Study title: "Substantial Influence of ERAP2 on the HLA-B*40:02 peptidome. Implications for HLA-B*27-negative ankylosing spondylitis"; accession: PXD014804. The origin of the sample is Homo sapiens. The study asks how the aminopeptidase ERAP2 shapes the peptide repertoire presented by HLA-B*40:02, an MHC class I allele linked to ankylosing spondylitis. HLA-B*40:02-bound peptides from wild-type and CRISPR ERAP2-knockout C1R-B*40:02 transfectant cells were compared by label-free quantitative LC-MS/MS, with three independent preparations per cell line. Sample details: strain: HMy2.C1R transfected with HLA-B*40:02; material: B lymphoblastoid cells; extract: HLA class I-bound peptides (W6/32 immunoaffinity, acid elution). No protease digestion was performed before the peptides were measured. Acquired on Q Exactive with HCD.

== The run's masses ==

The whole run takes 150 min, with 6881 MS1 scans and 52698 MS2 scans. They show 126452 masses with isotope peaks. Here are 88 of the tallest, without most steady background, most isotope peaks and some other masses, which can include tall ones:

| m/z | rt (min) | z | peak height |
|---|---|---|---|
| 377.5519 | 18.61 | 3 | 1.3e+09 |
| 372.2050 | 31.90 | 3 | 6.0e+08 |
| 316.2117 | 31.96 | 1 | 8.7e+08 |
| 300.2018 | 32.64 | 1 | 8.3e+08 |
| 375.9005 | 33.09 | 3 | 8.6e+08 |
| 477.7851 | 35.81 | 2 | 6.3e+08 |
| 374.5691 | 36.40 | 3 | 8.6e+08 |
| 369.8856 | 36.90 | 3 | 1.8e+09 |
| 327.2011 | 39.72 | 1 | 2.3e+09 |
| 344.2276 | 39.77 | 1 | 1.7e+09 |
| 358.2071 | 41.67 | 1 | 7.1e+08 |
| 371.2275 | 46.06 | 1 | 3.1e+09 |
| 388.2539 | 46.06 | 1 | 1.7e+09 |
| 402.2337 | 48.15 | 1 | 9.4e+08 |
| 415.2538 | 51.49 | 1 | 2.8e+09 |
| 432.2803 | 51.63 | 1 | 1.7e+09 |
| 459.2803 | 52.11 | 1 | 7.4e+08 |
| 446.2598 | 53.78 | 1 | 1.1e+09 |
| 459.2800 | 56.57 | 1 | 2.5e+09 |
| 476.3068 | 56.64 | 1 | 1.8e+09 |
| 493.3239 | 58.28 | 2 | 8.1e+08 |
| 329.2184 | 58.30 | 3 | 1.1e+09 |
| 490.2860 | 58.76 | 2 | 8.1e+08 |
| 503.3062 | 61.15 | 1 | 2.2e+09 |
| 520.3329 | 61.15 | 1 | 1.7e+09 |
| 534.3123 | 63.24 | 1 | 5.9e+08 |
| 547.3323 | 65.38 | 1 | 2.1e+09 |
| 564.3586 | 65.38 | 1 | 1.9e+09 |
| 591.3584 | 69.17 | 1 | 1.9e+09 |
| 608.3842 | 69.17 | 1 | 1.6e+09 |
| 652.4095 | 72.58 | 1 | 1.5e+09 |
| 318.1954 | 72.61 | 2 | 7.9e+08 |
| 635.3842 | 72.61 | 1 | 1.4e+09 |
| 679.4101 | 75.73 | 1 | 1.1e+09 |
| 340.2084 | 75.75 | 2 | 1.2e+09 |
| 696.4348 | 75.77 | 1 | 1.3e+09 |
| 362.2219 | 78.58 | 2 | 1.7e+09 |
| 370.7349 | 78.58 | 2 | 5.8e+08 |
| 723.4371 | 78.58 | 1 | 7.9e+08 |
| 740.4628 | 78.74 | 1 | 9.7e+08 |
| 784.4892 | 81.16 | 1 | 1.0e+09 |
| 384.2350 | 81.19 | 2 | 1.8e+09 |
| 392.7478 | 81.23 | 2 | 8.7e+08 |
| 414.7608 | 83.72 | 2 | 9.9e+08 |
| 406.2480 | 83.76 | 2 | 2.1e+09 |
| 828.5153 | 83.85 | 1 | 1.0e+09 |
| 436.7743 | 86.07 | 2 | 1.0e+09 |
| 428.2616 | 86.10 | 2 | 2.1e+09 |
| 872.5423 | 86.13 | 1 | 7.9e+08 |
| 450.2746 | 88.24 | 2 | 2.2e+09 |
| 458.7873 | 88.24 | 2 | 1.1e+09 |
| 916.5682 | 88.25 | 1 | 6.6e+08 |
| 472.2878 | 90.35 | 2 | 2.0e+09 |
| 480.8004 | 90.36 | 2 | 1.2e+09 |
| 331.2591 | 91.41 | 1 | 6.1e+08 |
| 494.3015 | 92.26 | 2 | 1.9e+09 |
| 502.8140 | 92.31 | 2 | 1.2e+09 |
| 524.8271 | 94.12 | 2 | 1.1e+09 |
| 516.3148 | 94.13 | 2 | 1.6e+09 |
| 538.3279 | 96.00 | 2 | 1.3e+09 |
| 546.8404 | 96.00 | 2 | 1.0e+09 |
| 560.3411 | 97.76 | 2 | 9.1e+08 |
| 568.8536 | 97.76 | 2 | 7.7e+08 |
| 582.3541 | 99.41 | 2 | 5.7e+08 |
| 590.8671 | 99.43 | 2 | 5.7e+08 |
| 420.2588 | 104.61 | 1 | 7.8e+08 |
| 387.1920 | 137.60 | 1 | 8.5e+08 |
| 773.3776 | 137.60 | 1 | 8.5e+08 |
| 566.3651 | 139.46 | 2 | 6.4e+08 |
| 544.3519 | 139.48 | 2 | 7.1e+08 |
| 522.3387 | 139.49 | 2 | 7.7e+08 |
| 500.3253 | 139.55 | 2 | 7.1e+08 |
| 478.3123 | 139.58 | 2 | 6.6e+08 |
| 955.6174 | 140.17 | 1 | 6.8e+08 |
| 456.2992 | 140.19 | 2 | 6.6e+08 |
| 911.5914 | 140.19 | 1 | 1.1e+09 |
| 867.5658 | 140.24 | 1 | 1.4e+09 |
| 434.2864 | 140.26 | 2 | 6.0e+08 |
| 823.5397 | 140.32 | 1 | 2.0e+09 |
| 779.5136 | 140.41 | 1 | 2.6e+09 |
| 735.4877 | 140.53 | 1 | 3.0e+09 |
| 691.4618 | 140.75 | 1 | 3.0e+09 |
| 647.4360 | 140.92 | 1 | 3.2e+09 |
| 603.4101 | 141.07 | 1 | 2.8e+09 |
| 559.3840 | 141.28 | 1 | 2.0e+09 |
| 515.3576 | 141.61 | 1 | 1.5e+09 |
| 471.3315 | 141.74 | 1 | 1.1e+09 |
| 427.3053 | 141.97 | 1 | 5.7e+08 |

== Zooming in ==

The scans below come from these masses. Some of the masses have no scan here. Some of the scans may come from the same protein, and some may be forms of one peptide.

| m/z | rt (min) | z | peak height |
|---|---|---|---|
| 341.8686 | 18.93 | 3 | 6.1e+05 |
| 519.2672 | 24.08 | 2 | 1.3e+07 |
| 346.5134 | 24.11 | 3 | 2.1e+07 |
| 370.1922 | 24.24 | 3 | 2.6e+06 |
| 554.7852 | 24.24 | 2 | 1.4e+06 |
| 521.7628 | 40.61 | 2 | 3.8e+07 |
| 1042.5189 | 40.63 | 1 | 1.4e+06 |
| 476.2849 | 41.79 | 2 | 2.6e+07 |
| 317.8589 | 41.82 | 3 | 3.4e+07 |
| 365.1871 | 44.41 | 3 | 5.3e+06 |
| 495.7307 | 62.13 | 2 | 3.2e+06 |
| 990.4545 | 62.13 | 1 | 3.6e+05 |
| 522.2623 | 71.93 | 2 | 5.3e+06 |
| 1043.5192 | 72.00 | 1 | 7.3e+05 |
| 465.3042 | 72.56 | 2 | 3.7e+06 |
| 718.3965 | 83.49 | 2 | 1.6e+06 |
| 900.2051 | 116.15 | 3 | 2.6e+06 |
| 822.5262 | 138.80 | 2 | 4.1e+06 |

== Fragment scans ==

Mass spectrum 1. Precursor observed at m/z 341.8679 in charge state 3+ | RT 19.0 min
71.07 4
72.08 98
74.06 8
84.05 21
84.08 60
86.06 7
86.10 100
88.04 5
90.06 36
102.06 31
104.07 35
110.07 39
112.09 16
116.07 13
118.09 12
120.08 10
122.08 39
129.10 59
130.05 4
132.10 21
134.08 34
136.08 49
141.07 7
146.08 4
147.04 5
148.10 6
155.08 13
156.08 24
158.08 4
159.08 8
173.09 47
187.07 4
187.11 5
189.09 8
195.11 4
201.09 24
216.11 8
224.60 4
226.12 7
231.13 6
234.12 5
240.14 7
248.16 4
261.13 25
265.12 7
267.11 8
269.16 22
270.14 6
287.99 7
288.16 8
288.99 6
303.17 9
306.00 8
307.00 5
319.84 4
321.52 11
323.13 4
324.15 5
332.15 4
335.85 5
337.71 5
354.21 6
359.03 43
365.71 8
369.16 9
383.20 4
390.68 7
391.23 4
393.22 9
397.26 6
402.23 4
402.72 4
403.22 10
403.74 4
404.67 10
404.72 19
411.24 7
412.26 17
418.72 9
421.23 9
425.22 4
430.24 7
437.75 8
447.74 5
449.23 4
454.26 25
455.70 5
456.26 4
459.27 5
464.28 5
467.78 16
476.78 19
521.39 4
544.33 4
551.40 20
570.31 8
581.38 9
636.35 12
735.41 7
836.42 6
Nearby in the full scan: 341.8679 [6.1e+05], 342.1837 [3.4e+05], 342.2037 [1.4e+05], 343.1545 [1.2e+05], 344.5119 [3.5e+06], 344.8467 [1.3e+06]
Ranking:
1. AENKAIKHL (fairly confident)
Annotation:
| m/z | ion |
|---|---|
| 84.05 | Imm-E-H2O |
| 84.08 | Imm-K-NH3 |
| 86.10 | Imm-L/I |
| 102.06 | Imm-E |
| 110.07 | Imm-H |
| 132.10 | y1 |
| 173.09 | a2 |
| 201.09 | b2 |
| 269.16 | y2 |
| 397.26 | y3 |
| 403.74 | y7-NH3^2 |
| 412.26 | y7^2 |
| 425.22 | b4-H2O |
| 437.75 | b8-H2O^2 |
| 476.78 | y8^2 |
| 581.38 | y5 |

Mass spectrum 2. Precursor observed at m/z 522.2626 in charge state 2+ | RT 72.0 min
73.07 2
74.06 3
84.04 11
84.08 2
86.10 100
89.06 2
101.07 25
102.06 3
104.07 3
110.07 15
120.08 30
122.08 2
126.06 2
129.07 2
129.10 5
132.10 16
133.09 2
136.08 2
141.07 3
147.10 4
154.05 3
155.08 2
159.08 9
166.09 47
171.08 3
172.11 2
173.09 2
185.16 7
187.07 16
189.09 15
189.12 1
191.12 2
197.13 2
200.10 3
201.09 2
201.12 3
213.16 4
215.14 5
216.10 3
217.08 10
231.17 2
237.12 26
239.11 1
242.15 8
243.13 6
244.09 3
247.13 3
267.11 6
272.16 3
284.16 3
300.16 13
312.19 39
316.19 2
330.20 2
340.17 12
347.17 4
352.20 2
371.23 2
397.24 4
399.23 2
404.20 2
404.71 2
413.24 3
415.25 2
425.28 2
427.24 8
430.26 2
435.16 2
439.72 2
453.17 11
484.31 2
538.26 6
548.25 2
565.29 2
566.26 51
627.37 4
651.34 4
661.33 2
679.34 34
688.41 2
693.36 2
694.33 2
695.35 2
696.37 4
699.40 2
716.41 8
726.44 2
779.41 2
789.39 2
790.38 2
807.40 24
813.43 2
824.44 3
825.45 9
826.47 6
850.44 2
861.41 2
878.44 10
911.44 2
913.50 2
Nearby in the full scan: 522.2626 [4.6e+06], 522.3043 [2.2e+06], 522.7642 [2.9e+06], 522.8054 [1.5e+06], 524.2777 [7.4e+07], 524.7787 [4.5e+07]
Ranking:
1. HEGEILQAF (confident)
Annotation:
| m/z | ion |
|---|---|
| 84.04 | Imm-E-H2O |
| 86.10 | Imm-L/I |
| 101.07 | Imm-Q |
| 102.06 | Imm-E |
| 110.07 | Imm-H |
| 120.08 | Imm-F |
| 159.08 | int EG-CO |
| 166.09 | y1 |
| 172.11 | int QA-CO |
| 187.07 | int EG |
| 200.10 | int QA |
| 215.14 | int EI-CO |
| 237.12 | y2 |
| 239.11 | a2 |
| 242.15 | int LQ |
| 243.13 | int EI |
| 267.11 | b2 |
| 300.16 | int GEI |
| 340.17 | b6^2 |
| 347.17 | y3-H2O |
| 404.20 | b7^2 |
| 413.24 | int GEIL |
| 435.16 | b4-H2O |
| 439.72 | b8^2 |
| 453.17 | b4 |
| 538.26 | a5 |
| 548.25 | b5-H2O |
| 566.26 | b5 |
| 651.34 | a6 |
| 661.33 | b6-H2O |
| 679.34 | b6 |
| 779.41 | a7 |
| 789.39 | b7-H2O |
| 790.38 | b7-NH3 |
| 807.40 | b7 |
| 850.44 | a8 |
| 861.41 | b8-NH3 |
| 878.44 | b8 |

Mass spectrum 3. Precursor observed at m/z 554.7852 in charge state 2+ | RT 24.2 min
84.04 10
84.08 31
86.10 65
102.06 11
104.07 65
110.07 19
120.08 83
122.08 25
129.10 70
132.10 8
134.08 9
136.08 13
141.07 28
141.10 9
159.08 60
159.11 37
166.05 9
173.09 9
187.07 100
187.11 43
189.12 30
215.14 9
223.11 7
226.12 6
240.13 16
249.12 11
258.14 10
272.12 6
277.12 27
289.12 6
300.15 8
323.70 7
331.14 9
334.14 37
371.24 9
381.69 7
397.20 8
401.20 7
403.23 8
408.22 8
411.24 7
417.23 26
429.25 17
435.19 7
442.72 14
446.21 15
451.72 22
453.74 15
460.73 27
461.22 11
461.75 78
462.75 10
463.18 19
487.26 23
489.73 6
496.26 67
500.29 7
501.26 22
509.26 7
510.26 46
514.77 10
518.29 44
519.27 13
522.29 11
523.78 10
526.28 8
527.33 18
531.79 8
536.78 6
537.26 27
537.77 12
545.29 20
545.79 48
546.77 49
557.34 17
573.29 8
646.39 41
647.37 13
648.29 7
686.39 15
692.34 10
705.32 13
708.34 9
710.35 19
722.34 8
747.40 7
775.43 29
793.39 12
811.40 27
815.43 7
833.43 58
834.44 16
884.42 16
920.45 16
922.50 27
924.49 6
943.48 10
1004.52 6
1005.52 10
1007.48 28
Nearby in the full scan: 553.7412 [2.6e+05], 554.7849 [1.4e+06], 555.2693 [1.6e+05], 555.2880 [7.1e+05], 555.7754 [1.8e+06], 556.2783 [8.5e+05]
Ranking:
1. GEFEKGGKSVA (confident)
Annotation:
| m/z | ion |
|---|---|
| 84.04 | Imm-E-H2O |
| 84.08 | Imm-K-NH3 |
| 102.06 | Imm-E |
| 120.08 | Imm-F |
| 159.08 | a2 |
| 187.07 | b2 |
| 189.12 | y2 |
| 258.14 | y3-H2O |
| 323.70 | y7^2 |
| 334.14 | b3 |
| 371.24 | int KGGK |
| 435.19 | a4 |
| 451.72 | b9-H2O^2 |
| 460.73 | b9^2 |
| 461.75 | y9^2 |
| 463.18 | b4 |
| 500.29 | y6-H2O |
| 501.26 | b10-H2O^2 |
| 510.26 | b10^2 |
| 518.29 | y6 |
| 646.39 | y7 |
| 705.32 | b7 |
| 775.43 | y8 |
| 920.45 | b9 |
| 922.50 | y9 |

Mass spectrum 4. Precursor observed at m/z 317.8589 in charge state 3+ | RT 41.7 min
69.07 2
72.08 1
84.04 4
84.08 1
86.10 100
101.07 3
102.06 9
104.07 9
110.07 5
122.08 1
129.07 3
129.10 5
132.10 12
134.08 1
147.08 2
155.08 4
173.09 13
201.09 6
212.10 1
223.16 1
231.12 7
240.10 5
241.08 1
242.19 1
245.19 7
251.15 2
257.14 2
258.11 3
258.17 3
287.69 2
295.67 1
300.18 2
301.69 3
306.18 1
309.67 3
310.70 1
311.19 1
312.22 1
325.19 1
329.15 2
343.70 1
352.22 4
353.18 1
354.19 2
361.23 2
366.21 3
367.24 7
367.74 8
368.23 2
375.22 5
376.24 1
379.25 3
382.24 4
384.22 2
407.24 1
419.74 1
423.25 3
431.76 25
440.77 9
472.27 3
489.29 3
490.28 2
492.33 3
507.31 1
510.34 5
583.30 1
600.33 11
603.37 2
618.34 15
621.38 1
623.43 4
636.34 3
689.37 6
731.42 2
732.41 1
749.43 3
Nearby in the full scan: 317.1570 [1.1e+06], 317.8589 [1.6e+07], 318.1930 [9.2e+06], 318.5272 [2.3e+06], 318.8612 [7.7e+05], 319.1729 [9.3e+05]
Ranking:
1. AEQIKHIL (confident)
Annotation:
| m/z | ion |
|---|---|
| 84.04 | Imm-E-H2O |
| 84.08 | Imm-K-NH3 |
| 86.10 | Imm-L/I |
| 101.07 | Imm-Q |
| 102.06 | Imm-E |
| 110.07 | Imm-H |
| 132.10 | y1 |
| 173.09 | a2 |
| 201.09 | b2 |
| 223.16 | int HI-CO |
| 240.10 | int EQ-H2O |
| 242.19 | int IK |
| 245.19 | y2 |
| 251.15 | int HI |
| 258.11 | int EQ |
| 312.22 | y5^2 |
| 329.15 | b3 |
| 354.19 | b6^2 |
| 367.74 | y6-NH3^2 |
| 376.24 | y6^2 |
| 379.25 | int IKH |
| 382.24 | y3 |
| 431.76 | y7-H2O^2 |
| 440.77 | y7^2 |
| 492.33 | y4-H2O |
| 507.31 | int QIKH |
| 510.34 | y4 |
| 623.43 | y5 |
| 689.37 | b6-H2O |

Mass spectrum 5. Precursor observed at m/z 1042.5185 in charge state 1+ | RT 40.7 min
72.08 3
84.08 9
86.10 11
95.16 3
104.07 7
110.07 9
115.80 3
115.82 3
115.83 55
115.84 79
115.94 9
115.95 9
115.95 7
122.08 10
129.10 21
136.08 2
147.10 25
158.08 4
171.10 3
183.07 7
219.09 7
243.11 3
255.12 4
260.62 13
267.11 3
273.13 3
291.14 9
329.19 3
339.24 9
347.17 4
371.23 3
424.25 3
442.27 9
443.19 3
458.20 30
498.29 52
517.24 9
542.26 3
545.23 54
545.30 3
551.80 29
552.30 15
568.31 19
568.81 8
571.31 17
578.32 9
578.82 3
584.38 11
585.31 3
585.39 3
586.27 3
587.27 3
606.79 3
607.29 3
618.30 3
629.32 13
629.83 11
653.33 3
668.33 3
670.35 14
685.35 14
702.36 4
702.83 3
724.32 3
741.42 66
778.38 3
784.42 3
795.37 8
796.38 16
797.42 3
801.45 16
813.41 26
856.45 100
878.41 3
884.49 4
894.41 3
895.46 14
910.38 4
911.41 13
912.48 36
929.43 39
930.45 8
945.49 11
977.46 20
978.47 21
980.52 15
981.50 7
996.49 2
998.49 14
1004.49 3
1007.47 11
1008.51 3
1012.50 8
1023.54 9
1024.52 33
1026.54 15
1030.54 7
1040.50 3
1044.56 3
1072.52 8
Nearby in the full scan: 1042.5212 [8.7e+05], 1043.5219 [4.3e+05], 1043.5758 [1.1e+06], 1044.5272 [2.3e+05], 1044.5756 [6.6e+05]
Ranking:
1. GEDRSPPTAL (confident)
Annotation:
| m/z | ion |
|---|---|
| 86.10 | Imm-L/I |
| 458.20 | b4 |
| 498.29 | y5 |
| 517.24 | a5 |
| 545.23 | b5 |
| 741.42 | y7 |
| 856.45 | y8 |
| 911.41 | b9 |

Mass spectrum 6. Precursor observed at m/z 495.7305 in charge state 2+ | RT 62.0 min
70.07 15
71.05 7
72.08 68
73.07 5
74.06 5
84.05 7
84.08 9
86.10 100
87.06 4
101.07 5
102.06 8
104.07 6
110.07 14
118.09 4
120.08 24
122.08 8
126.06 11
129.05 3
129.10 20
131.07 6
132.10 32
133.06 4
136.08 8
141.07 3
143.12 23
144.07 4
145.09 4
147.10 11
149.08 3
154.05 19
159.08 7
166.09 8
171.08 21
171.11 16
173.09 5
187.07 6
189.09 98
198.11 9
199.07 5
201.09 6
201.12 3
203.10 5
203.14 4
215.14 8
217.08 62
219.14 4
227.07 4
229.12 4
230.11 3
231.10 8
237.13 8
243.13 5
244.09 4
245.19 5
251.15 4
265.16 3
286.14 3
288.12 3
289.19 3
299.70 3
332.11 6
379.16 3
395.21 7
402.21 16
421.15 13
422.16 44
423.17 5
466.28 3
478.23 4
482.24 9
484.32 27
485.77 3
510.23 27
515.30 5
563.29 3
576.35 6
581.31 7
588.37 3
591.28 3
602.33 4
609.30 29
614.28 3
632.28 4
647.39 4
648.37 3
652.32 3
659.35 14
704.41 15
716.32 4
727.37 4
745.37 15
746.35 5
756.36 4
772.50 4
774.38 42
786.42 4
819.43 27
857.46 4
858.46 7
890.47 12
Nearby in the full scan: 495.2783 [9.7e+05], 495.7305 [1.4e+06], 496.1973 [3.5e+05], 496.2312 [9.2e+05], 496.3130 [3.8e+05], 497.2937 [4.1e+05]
Ranking:
1. SEDGSLHVF (confident)
Annotation:
| m/z | ion |
|---|---|
| 72.08 | Imm-V |
| 84.05 | Imm-E-H2O |
| 86.10 | Imm-L/I |
| 102.06 | Imm-E |
| 110.07 | Imm-H |
| 120.08 | Imm-F |
| 166.09 | y1 |
| 189.09 | a2 |
| 199.07 | b2-H2O |
| 201.12 | int SL |
| 217.08 | b2 |
| 237.13 | int HV |
| 251.15 | int LH |
| 265.16 | y2 |
| 332.11 | b3 |
| 395.21 | int GSLH |
| 402.21 | y3 |
| 515.30 | y4 |
| 602.33 | y5 |
| 659.35 | y6 |
| 756.36 | y7-H2O |
| 774.38 | y7 |

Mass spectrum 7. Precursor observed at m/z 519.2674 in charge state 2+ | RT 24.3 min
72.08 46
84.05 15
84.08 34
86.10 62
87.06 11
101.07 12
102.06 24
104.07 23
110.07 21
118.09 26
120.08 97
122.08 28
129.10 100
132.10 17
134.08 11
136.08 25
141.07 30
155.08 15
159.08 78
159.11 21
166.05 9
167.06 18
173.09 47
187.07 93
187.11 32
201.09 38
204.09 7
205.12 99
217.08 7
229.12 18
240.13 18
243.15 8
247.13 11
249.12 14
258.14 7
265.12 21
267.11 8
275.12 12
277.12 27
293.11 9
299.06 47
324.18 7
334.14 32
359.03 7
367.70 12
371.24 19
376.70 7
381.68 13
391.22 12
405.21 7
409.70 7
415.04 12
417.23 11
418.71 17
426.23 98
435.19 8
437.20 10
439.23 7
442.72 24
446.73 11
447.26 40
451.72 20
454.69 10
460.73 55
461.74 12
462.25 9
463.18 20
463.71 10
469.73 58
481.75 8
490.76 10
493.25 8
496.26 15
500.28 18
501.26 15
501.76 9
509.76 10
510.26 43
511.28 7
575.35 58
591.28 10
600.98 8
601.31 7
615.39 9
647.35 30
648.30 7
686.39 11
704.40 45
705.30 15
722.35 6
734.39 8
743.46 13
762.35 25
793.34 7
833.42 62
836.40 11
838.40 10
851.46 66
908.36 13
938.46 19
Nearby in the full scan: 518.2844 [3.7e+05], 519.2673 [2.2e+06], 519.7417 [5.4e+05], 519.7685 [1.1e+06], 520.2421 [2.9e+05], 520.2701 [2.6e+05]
Compared with scan 3, this peptide measures about 71.04 Da lighter. Shared peaks include that scan's b2, b3, b4 and b9^2. Moved by the same mass: that scan's y2 to 118.09 (y1 here), y6 to 447.26 (y5 here), y7 to 575.35 (y6 here), y8 to 704.40 (y7 here), y9 to 851.46 (y8 here).
Ranking:
1. GEFEKGGKSV (confident)
Annotation:
| m/z | ion |
|---|---|
| 72.08 | Imm-V |
| 84.05 | Imm-E-H2O |
| 84.08 | Imm-K-NH3 |
| 102.06 | Imm-E |
| 118.09 | y1 |
| 120.08 | Imm-F |
| 159.08 | a2 |
| 187.07 | b2 |
| 187.11 | y2-H2O |
| 205.12 | y2 |
| 240.13 | int EK-H2O |
| 249.12 | int EF-CO |
| 258.14 | int EK |
| 277.12 | int EF |
| 334.14 | b3 |
| 371.24 | int KGGK |
| 405.21 | int FEK |
| 417.23 | y8-H2O^2 |
| 426.23 | y8^2 |
| 435.19 | a4 |
| 447.26 | y5 |
| 451.72 | b9-H2O^2 |
| 460.73 | b9^2 |
| 463.18 | b4 |
| 481.75 | y9-H2O^2 |
| 490.76 | y9^2 |
| 510.26 | p-H2O^2 |
| 575.35 | y6 |
| 591.28 | b5 |
| 648.30 | b6 |
| 686.39 | y7-H2O |
| 704.40 | y7 |
| 833.42 | b8 |
| 851.46 | y8 |

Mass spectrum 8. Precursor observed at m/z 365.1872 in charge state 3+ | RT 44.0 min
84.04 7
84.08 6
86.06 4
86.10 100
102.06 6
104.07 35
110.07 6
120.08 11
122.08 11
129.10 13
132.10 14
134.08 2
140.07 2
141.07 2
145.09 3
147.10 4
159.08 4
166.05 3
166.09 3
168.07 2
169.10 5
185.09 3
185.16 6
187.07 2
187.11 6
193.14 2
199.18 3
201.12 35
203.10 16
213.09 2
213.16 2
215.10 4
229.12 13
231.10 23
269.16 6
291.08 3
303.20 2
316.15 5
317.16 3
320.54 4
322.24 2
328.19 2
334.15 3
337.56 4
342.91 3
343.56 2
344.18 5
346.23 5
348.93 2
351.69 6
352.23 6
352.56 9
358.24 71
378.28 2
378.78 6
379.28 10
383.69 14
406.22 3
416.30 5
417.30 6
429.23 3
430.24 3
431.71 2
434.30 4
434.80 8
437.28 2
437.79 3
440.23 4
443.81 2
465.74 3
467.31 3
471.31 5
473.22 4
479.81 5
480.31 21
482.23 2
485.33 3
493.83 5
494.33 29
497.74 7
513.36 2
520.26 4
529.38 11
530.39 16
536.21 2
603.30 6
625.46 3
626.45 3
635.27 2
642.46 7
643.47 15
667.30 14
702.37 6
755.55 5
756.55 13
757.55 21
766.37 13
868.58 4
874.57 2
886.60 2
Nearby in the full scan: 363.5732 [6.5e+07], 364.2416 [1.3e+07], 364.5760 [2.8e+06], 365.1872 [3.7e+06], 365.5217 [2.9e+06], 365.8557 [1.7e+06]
Ranking:
1. VDIVM[Oxidation]NHHL (confident)
Annotation:
| m/z | ion |
|---|---|
| 86.10 | Imm-L/I |
| 110.07 | Imm-H |
| 132.10 | y1 |
| 187.11 | a2 |
| 215.10 | b2 |
| 269.16 | y2 |
| 328.19 | b3 |
| 334.15 | y5^2 |
| 351.69 | y6-CH4SO^2 |
| 383.69 | y6^2 |
| 406.22 | y3 |
| 440.23 | y7^2 |
| 465.74 | y8-CH4SO^2 |
| 497.74 | y8^2 |
| 520.26 | y4 |
| 536.21 | int M[Oxidation]NHH |
| 603.30 | y5-CH4SO |
| 667.30 | y5 |
| 702.37 | y6-CH4SO |
| 766.37 | y6 |

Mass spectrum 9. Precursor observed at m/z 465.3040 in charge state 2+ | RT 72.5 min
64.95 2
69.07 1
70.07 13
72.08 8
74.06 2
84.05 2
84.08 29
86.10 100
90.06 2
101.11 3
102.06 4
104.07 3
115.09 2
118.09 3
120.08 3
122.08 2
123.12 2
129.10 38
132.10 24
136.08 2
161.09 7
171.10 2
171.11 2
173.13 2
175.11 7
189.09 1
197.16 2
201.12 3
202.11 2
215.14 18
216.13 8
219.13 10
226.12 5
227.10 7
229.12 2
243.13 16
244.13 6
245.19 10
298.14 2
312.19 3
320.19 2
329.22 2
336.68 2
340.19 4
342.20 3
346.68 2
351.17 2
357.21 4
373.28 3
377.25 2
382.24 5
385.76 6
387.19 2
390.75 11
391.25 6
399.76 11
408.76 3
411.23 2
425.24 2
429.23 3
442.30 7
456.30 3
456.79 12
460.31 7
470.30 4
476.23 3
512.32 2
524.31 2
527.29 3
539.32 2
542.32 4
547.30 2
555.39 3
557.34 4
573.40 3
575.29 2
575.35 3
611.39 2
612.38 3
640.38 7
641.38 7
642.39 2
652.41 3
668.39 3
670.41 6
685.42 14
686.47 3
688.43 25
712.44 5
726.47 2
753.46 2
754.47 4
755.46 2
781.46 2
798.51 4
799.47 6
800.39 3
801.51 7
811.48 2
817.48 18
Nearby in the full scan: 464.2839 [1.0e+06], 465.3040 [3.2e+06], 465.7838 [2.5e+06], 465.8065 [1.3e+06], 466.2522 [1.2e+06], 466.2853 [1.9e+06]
Ranking:
1. KDLISKLL (fairly confident)
2. KDLLSKLL (doubtful)
Annotation (best match):
| m/z | ion |
|---|---|
| 84.08 | Imm-K-NH3 |
| 86.10 | Imm-L/I |
| 101.11 | a1 |
| 132.10 | y1 |
| 173.13 | int IS-CO |
| 201.12 | int IS |
| 216.13 | a2 |
| 226.12 | b2-H2O |
| 227.10 | b2-NH3 |
| 229.12 | int DL |
| 244.13 | b2 |
| 245.19 | y2 |
| 329.22 | a3 |
| 340.19 | b3-NH3 |
| 342.20 | int DLI |
| 357.21 | b3 |
| 373.28 | y3 |
| 390.75 | b7-H2O^2 |
| 391.25 | b7-NH3^2 |
| 399.76 | b7^2 |
| 429.23 | int DLIS |
| 442.30 | y4-H2O |
| 456.30 | p-H2O^2 |
| 456.79 | p-NH3^2 |
| 460.31 | y4 |
| 470.30 | b4 |
| 539.32 | b5-H2O |
| 555.39 | y5-H2O |
| 557.34 | b5 |
| 573.40 | y5 |
| 668.39 | b6-NH3 |
| 685.42 | b6 |
| 798.51 | b7 |
| 801.51 | y7 |
Looks chimeric with: IELRVTSL (2+), giving y2 219.13, b2 243.13, b4 512.32, y5 575.35, b5 611.39, y6 688.43, b7 799.47, y7 817.48

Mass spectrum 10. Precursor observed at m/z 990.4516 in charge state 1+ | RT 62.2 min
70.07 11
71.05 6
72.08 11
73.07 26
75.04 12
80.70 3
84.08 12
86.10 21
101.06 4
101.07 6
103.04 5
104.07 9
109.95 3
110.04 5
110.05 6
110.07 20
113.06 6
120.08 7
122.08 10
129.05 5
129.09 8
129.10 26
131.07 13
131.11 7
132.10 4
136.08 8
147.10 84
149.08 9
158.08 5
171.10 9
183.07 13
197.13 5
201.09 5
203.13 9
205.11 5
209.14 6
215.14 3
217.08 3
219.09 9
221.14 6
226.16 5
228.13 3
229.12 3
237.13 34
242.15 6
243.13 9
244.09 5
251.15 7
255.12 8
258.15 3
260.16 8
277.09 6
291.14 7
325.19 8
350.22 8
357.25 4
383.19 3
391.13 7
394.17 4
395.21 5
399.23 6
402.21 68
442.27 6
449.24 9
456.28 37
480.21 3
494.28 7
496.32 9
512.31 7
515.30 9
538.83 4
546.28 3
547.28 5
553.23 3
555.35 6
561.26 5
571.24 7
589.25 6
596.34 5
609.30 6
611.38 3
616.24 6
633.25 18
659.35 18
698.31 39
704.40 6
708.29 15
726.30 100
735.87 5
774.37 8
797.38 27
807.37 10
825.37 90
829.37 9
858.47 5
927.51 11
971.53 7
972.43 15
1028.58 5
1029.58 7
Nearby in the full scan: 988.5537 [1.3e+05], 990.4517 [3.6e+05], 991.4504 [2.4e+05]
The same neutral mass as scan 6, at another charge and at about the same time. Shared peaks include scan 6's b2, y3, y4, y6 and y7.
Ranking:
1. SEDGSLHVF (confident)
Annotation:
| m/z | ion |
|---|---|
| 72.08 | Imm-V |
| 86.10 | Imm-L/I |
| 110.07 | Imm-H |
| 120.08 | Imm-F |
| 217.08 | b2 |
| 258.15 | int GSL |
| 350.22 | int LHV |
| 395.21 | int GSLH |
| 402.21 | y3 |
| 515.30 | y4 |
| 561.26 | a6 |
| 571.24 | b6-H2O |
| 589.25 | b6 |
| 659.35 | y6 |
| 698.31 | a7 |
| 708.29 | b7-H2O |
| 726.30 | b7 |
| 774.37 | y7 |
| 797.38 | a8 |
| 807.37 | b8-H2O |
| 825.37 | b8 |
| 972.43 | p-H2O |

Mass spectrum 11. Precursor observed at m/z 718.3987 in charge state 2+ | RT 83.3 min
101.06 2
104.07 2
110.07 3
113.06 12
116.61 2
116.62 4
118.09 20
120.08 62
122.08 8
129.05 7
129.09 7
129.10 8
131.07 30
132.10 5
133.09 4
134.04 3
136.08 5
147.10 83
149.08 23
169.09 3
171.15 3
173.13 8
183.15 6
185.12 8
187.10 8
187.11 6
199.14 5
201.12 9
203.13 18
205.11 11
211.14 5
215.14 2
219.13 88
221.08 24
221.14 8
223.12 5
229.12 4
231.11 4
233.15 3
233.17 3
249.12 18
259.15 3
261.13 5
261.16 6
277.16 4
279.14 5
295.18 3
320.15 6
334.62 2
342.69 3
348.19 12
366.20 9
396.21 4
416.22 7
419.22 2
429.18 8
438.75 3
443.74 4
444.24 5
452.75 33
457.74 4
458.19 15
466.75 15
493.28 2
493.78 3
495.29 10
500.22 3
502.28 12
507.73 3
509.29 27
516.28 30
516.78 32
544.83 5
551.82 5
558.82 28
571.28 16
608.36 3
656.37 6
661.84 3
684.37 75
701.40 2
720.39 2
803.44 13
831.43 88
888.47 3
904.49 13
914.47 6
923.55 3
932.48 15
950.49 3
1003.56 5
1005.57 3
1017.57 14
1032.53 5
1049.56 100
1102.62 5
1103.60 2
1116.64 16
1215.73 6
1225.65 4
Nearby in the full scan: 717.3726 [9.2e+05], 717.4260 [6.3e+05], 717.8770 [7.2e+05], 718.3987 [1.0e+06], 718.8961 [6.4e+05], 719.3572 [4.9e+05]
Ranking:
1. LPSVEGLHAIVVSD (fairly confident)
Annotation:
| m/z | ion |
|---|---|
| 110.07 | Imm-H |
| 134.04 | y1 |
| 183.15 | a2 |
| 211.14 | b2 |
| 221.08 | y2 |
| 320.15 | y3 |
| 419.22 | y4 |
| 443.74 | b9-H2O^2 |
| 444.24 | b9-H2O^2 iso1 |
| 452.75 | b9^2 |
| 509.29 | b10^2 |
| 558.82 | b11^2 |
| 608.36 | b12^2 |
| 904.49 | b9 |
| 1017.57 | b10 |
| 1116.64 | b11 |
| 1225.65 | y12 |

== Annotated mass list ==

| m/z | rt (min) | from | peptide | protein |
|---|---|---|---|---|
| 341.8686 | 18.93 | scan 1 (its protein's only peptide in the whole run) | AENKAIKHL | OXSM (rests on one peptide) |
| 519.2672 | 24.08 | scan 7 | GEFEKGGKSV | DOCK4 |
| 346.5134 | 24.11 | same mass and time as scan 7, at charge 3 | GEFEKGGKSV | DOCK4 |
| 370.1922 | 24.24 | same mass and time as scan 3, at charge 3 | GEFEKGGKSVA | DOCK4 |
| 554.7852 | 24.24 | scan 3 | GEFEKGGKSVA | DOCK4 |
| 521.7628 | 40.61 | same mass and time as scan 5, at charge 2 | GEDRSPPTAL | MKNK1 |
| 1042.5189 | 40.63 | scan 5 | GEDRSPPTAL | MKNK1 |
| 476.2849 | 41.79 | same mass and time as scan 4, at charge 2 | AEQIKHIL | TPT1 (or a close relative) |
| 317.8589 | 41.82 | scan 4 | AEQIKHIL | TPT1 (or a close relative) |
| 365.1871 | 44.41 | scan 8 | VDIVM[Oxidation]NHHL | TPT1 |
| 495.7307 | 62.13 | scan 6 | SEDGSLHVF | WDR6 |
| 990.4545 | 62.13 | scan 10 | SEDGSLHVF | WDR6 |
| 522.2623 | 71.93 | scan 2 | HEGEILQAF | WDR6 |
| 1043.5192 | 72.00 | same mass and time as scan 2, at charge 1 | HEGEILQAF | WDR6 |
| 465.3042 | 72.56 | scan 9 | KDLISKLL | MKNK1 (or a close relative) |
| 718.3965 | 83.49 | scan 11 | LPSVEGLHAIVVSD | LAMTOR3 |
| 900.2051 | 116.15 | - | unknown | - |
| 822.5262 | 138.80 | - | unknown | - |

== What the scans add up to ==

- Scans 2, 6 and 10: 2 peptides of tRNA (34-2'-O)-methyltransferase regulator WDR6 (WDR6, Q9NNW5). These scans cover residues 285-293 and 1002-1010 of its 1121 residues.
- Scans 3 and 7: 2 peptides of Dedicator of cytokinesis protein 4 (DOCK4, Q8N1I0). These scans cover residues 411-421 of its 1966 residues.
- Scans 4 and 8: 2 peptides of Translationally-controlled tumor protein (TPT1, P13693). These scans cover residues 70-78 and 119-126 of its 172 residues. 1 of the peptides could also come from a close relative.
- Scans 5 and 9: 2 peptides of MAP kinase-interacting serine/threonine-protein kinase 1 (MKNK1, Q9BUB5). These scans cover residues 348-355 and 456-465 of its 465 residues. 1 of the peptides could also come from a close relative.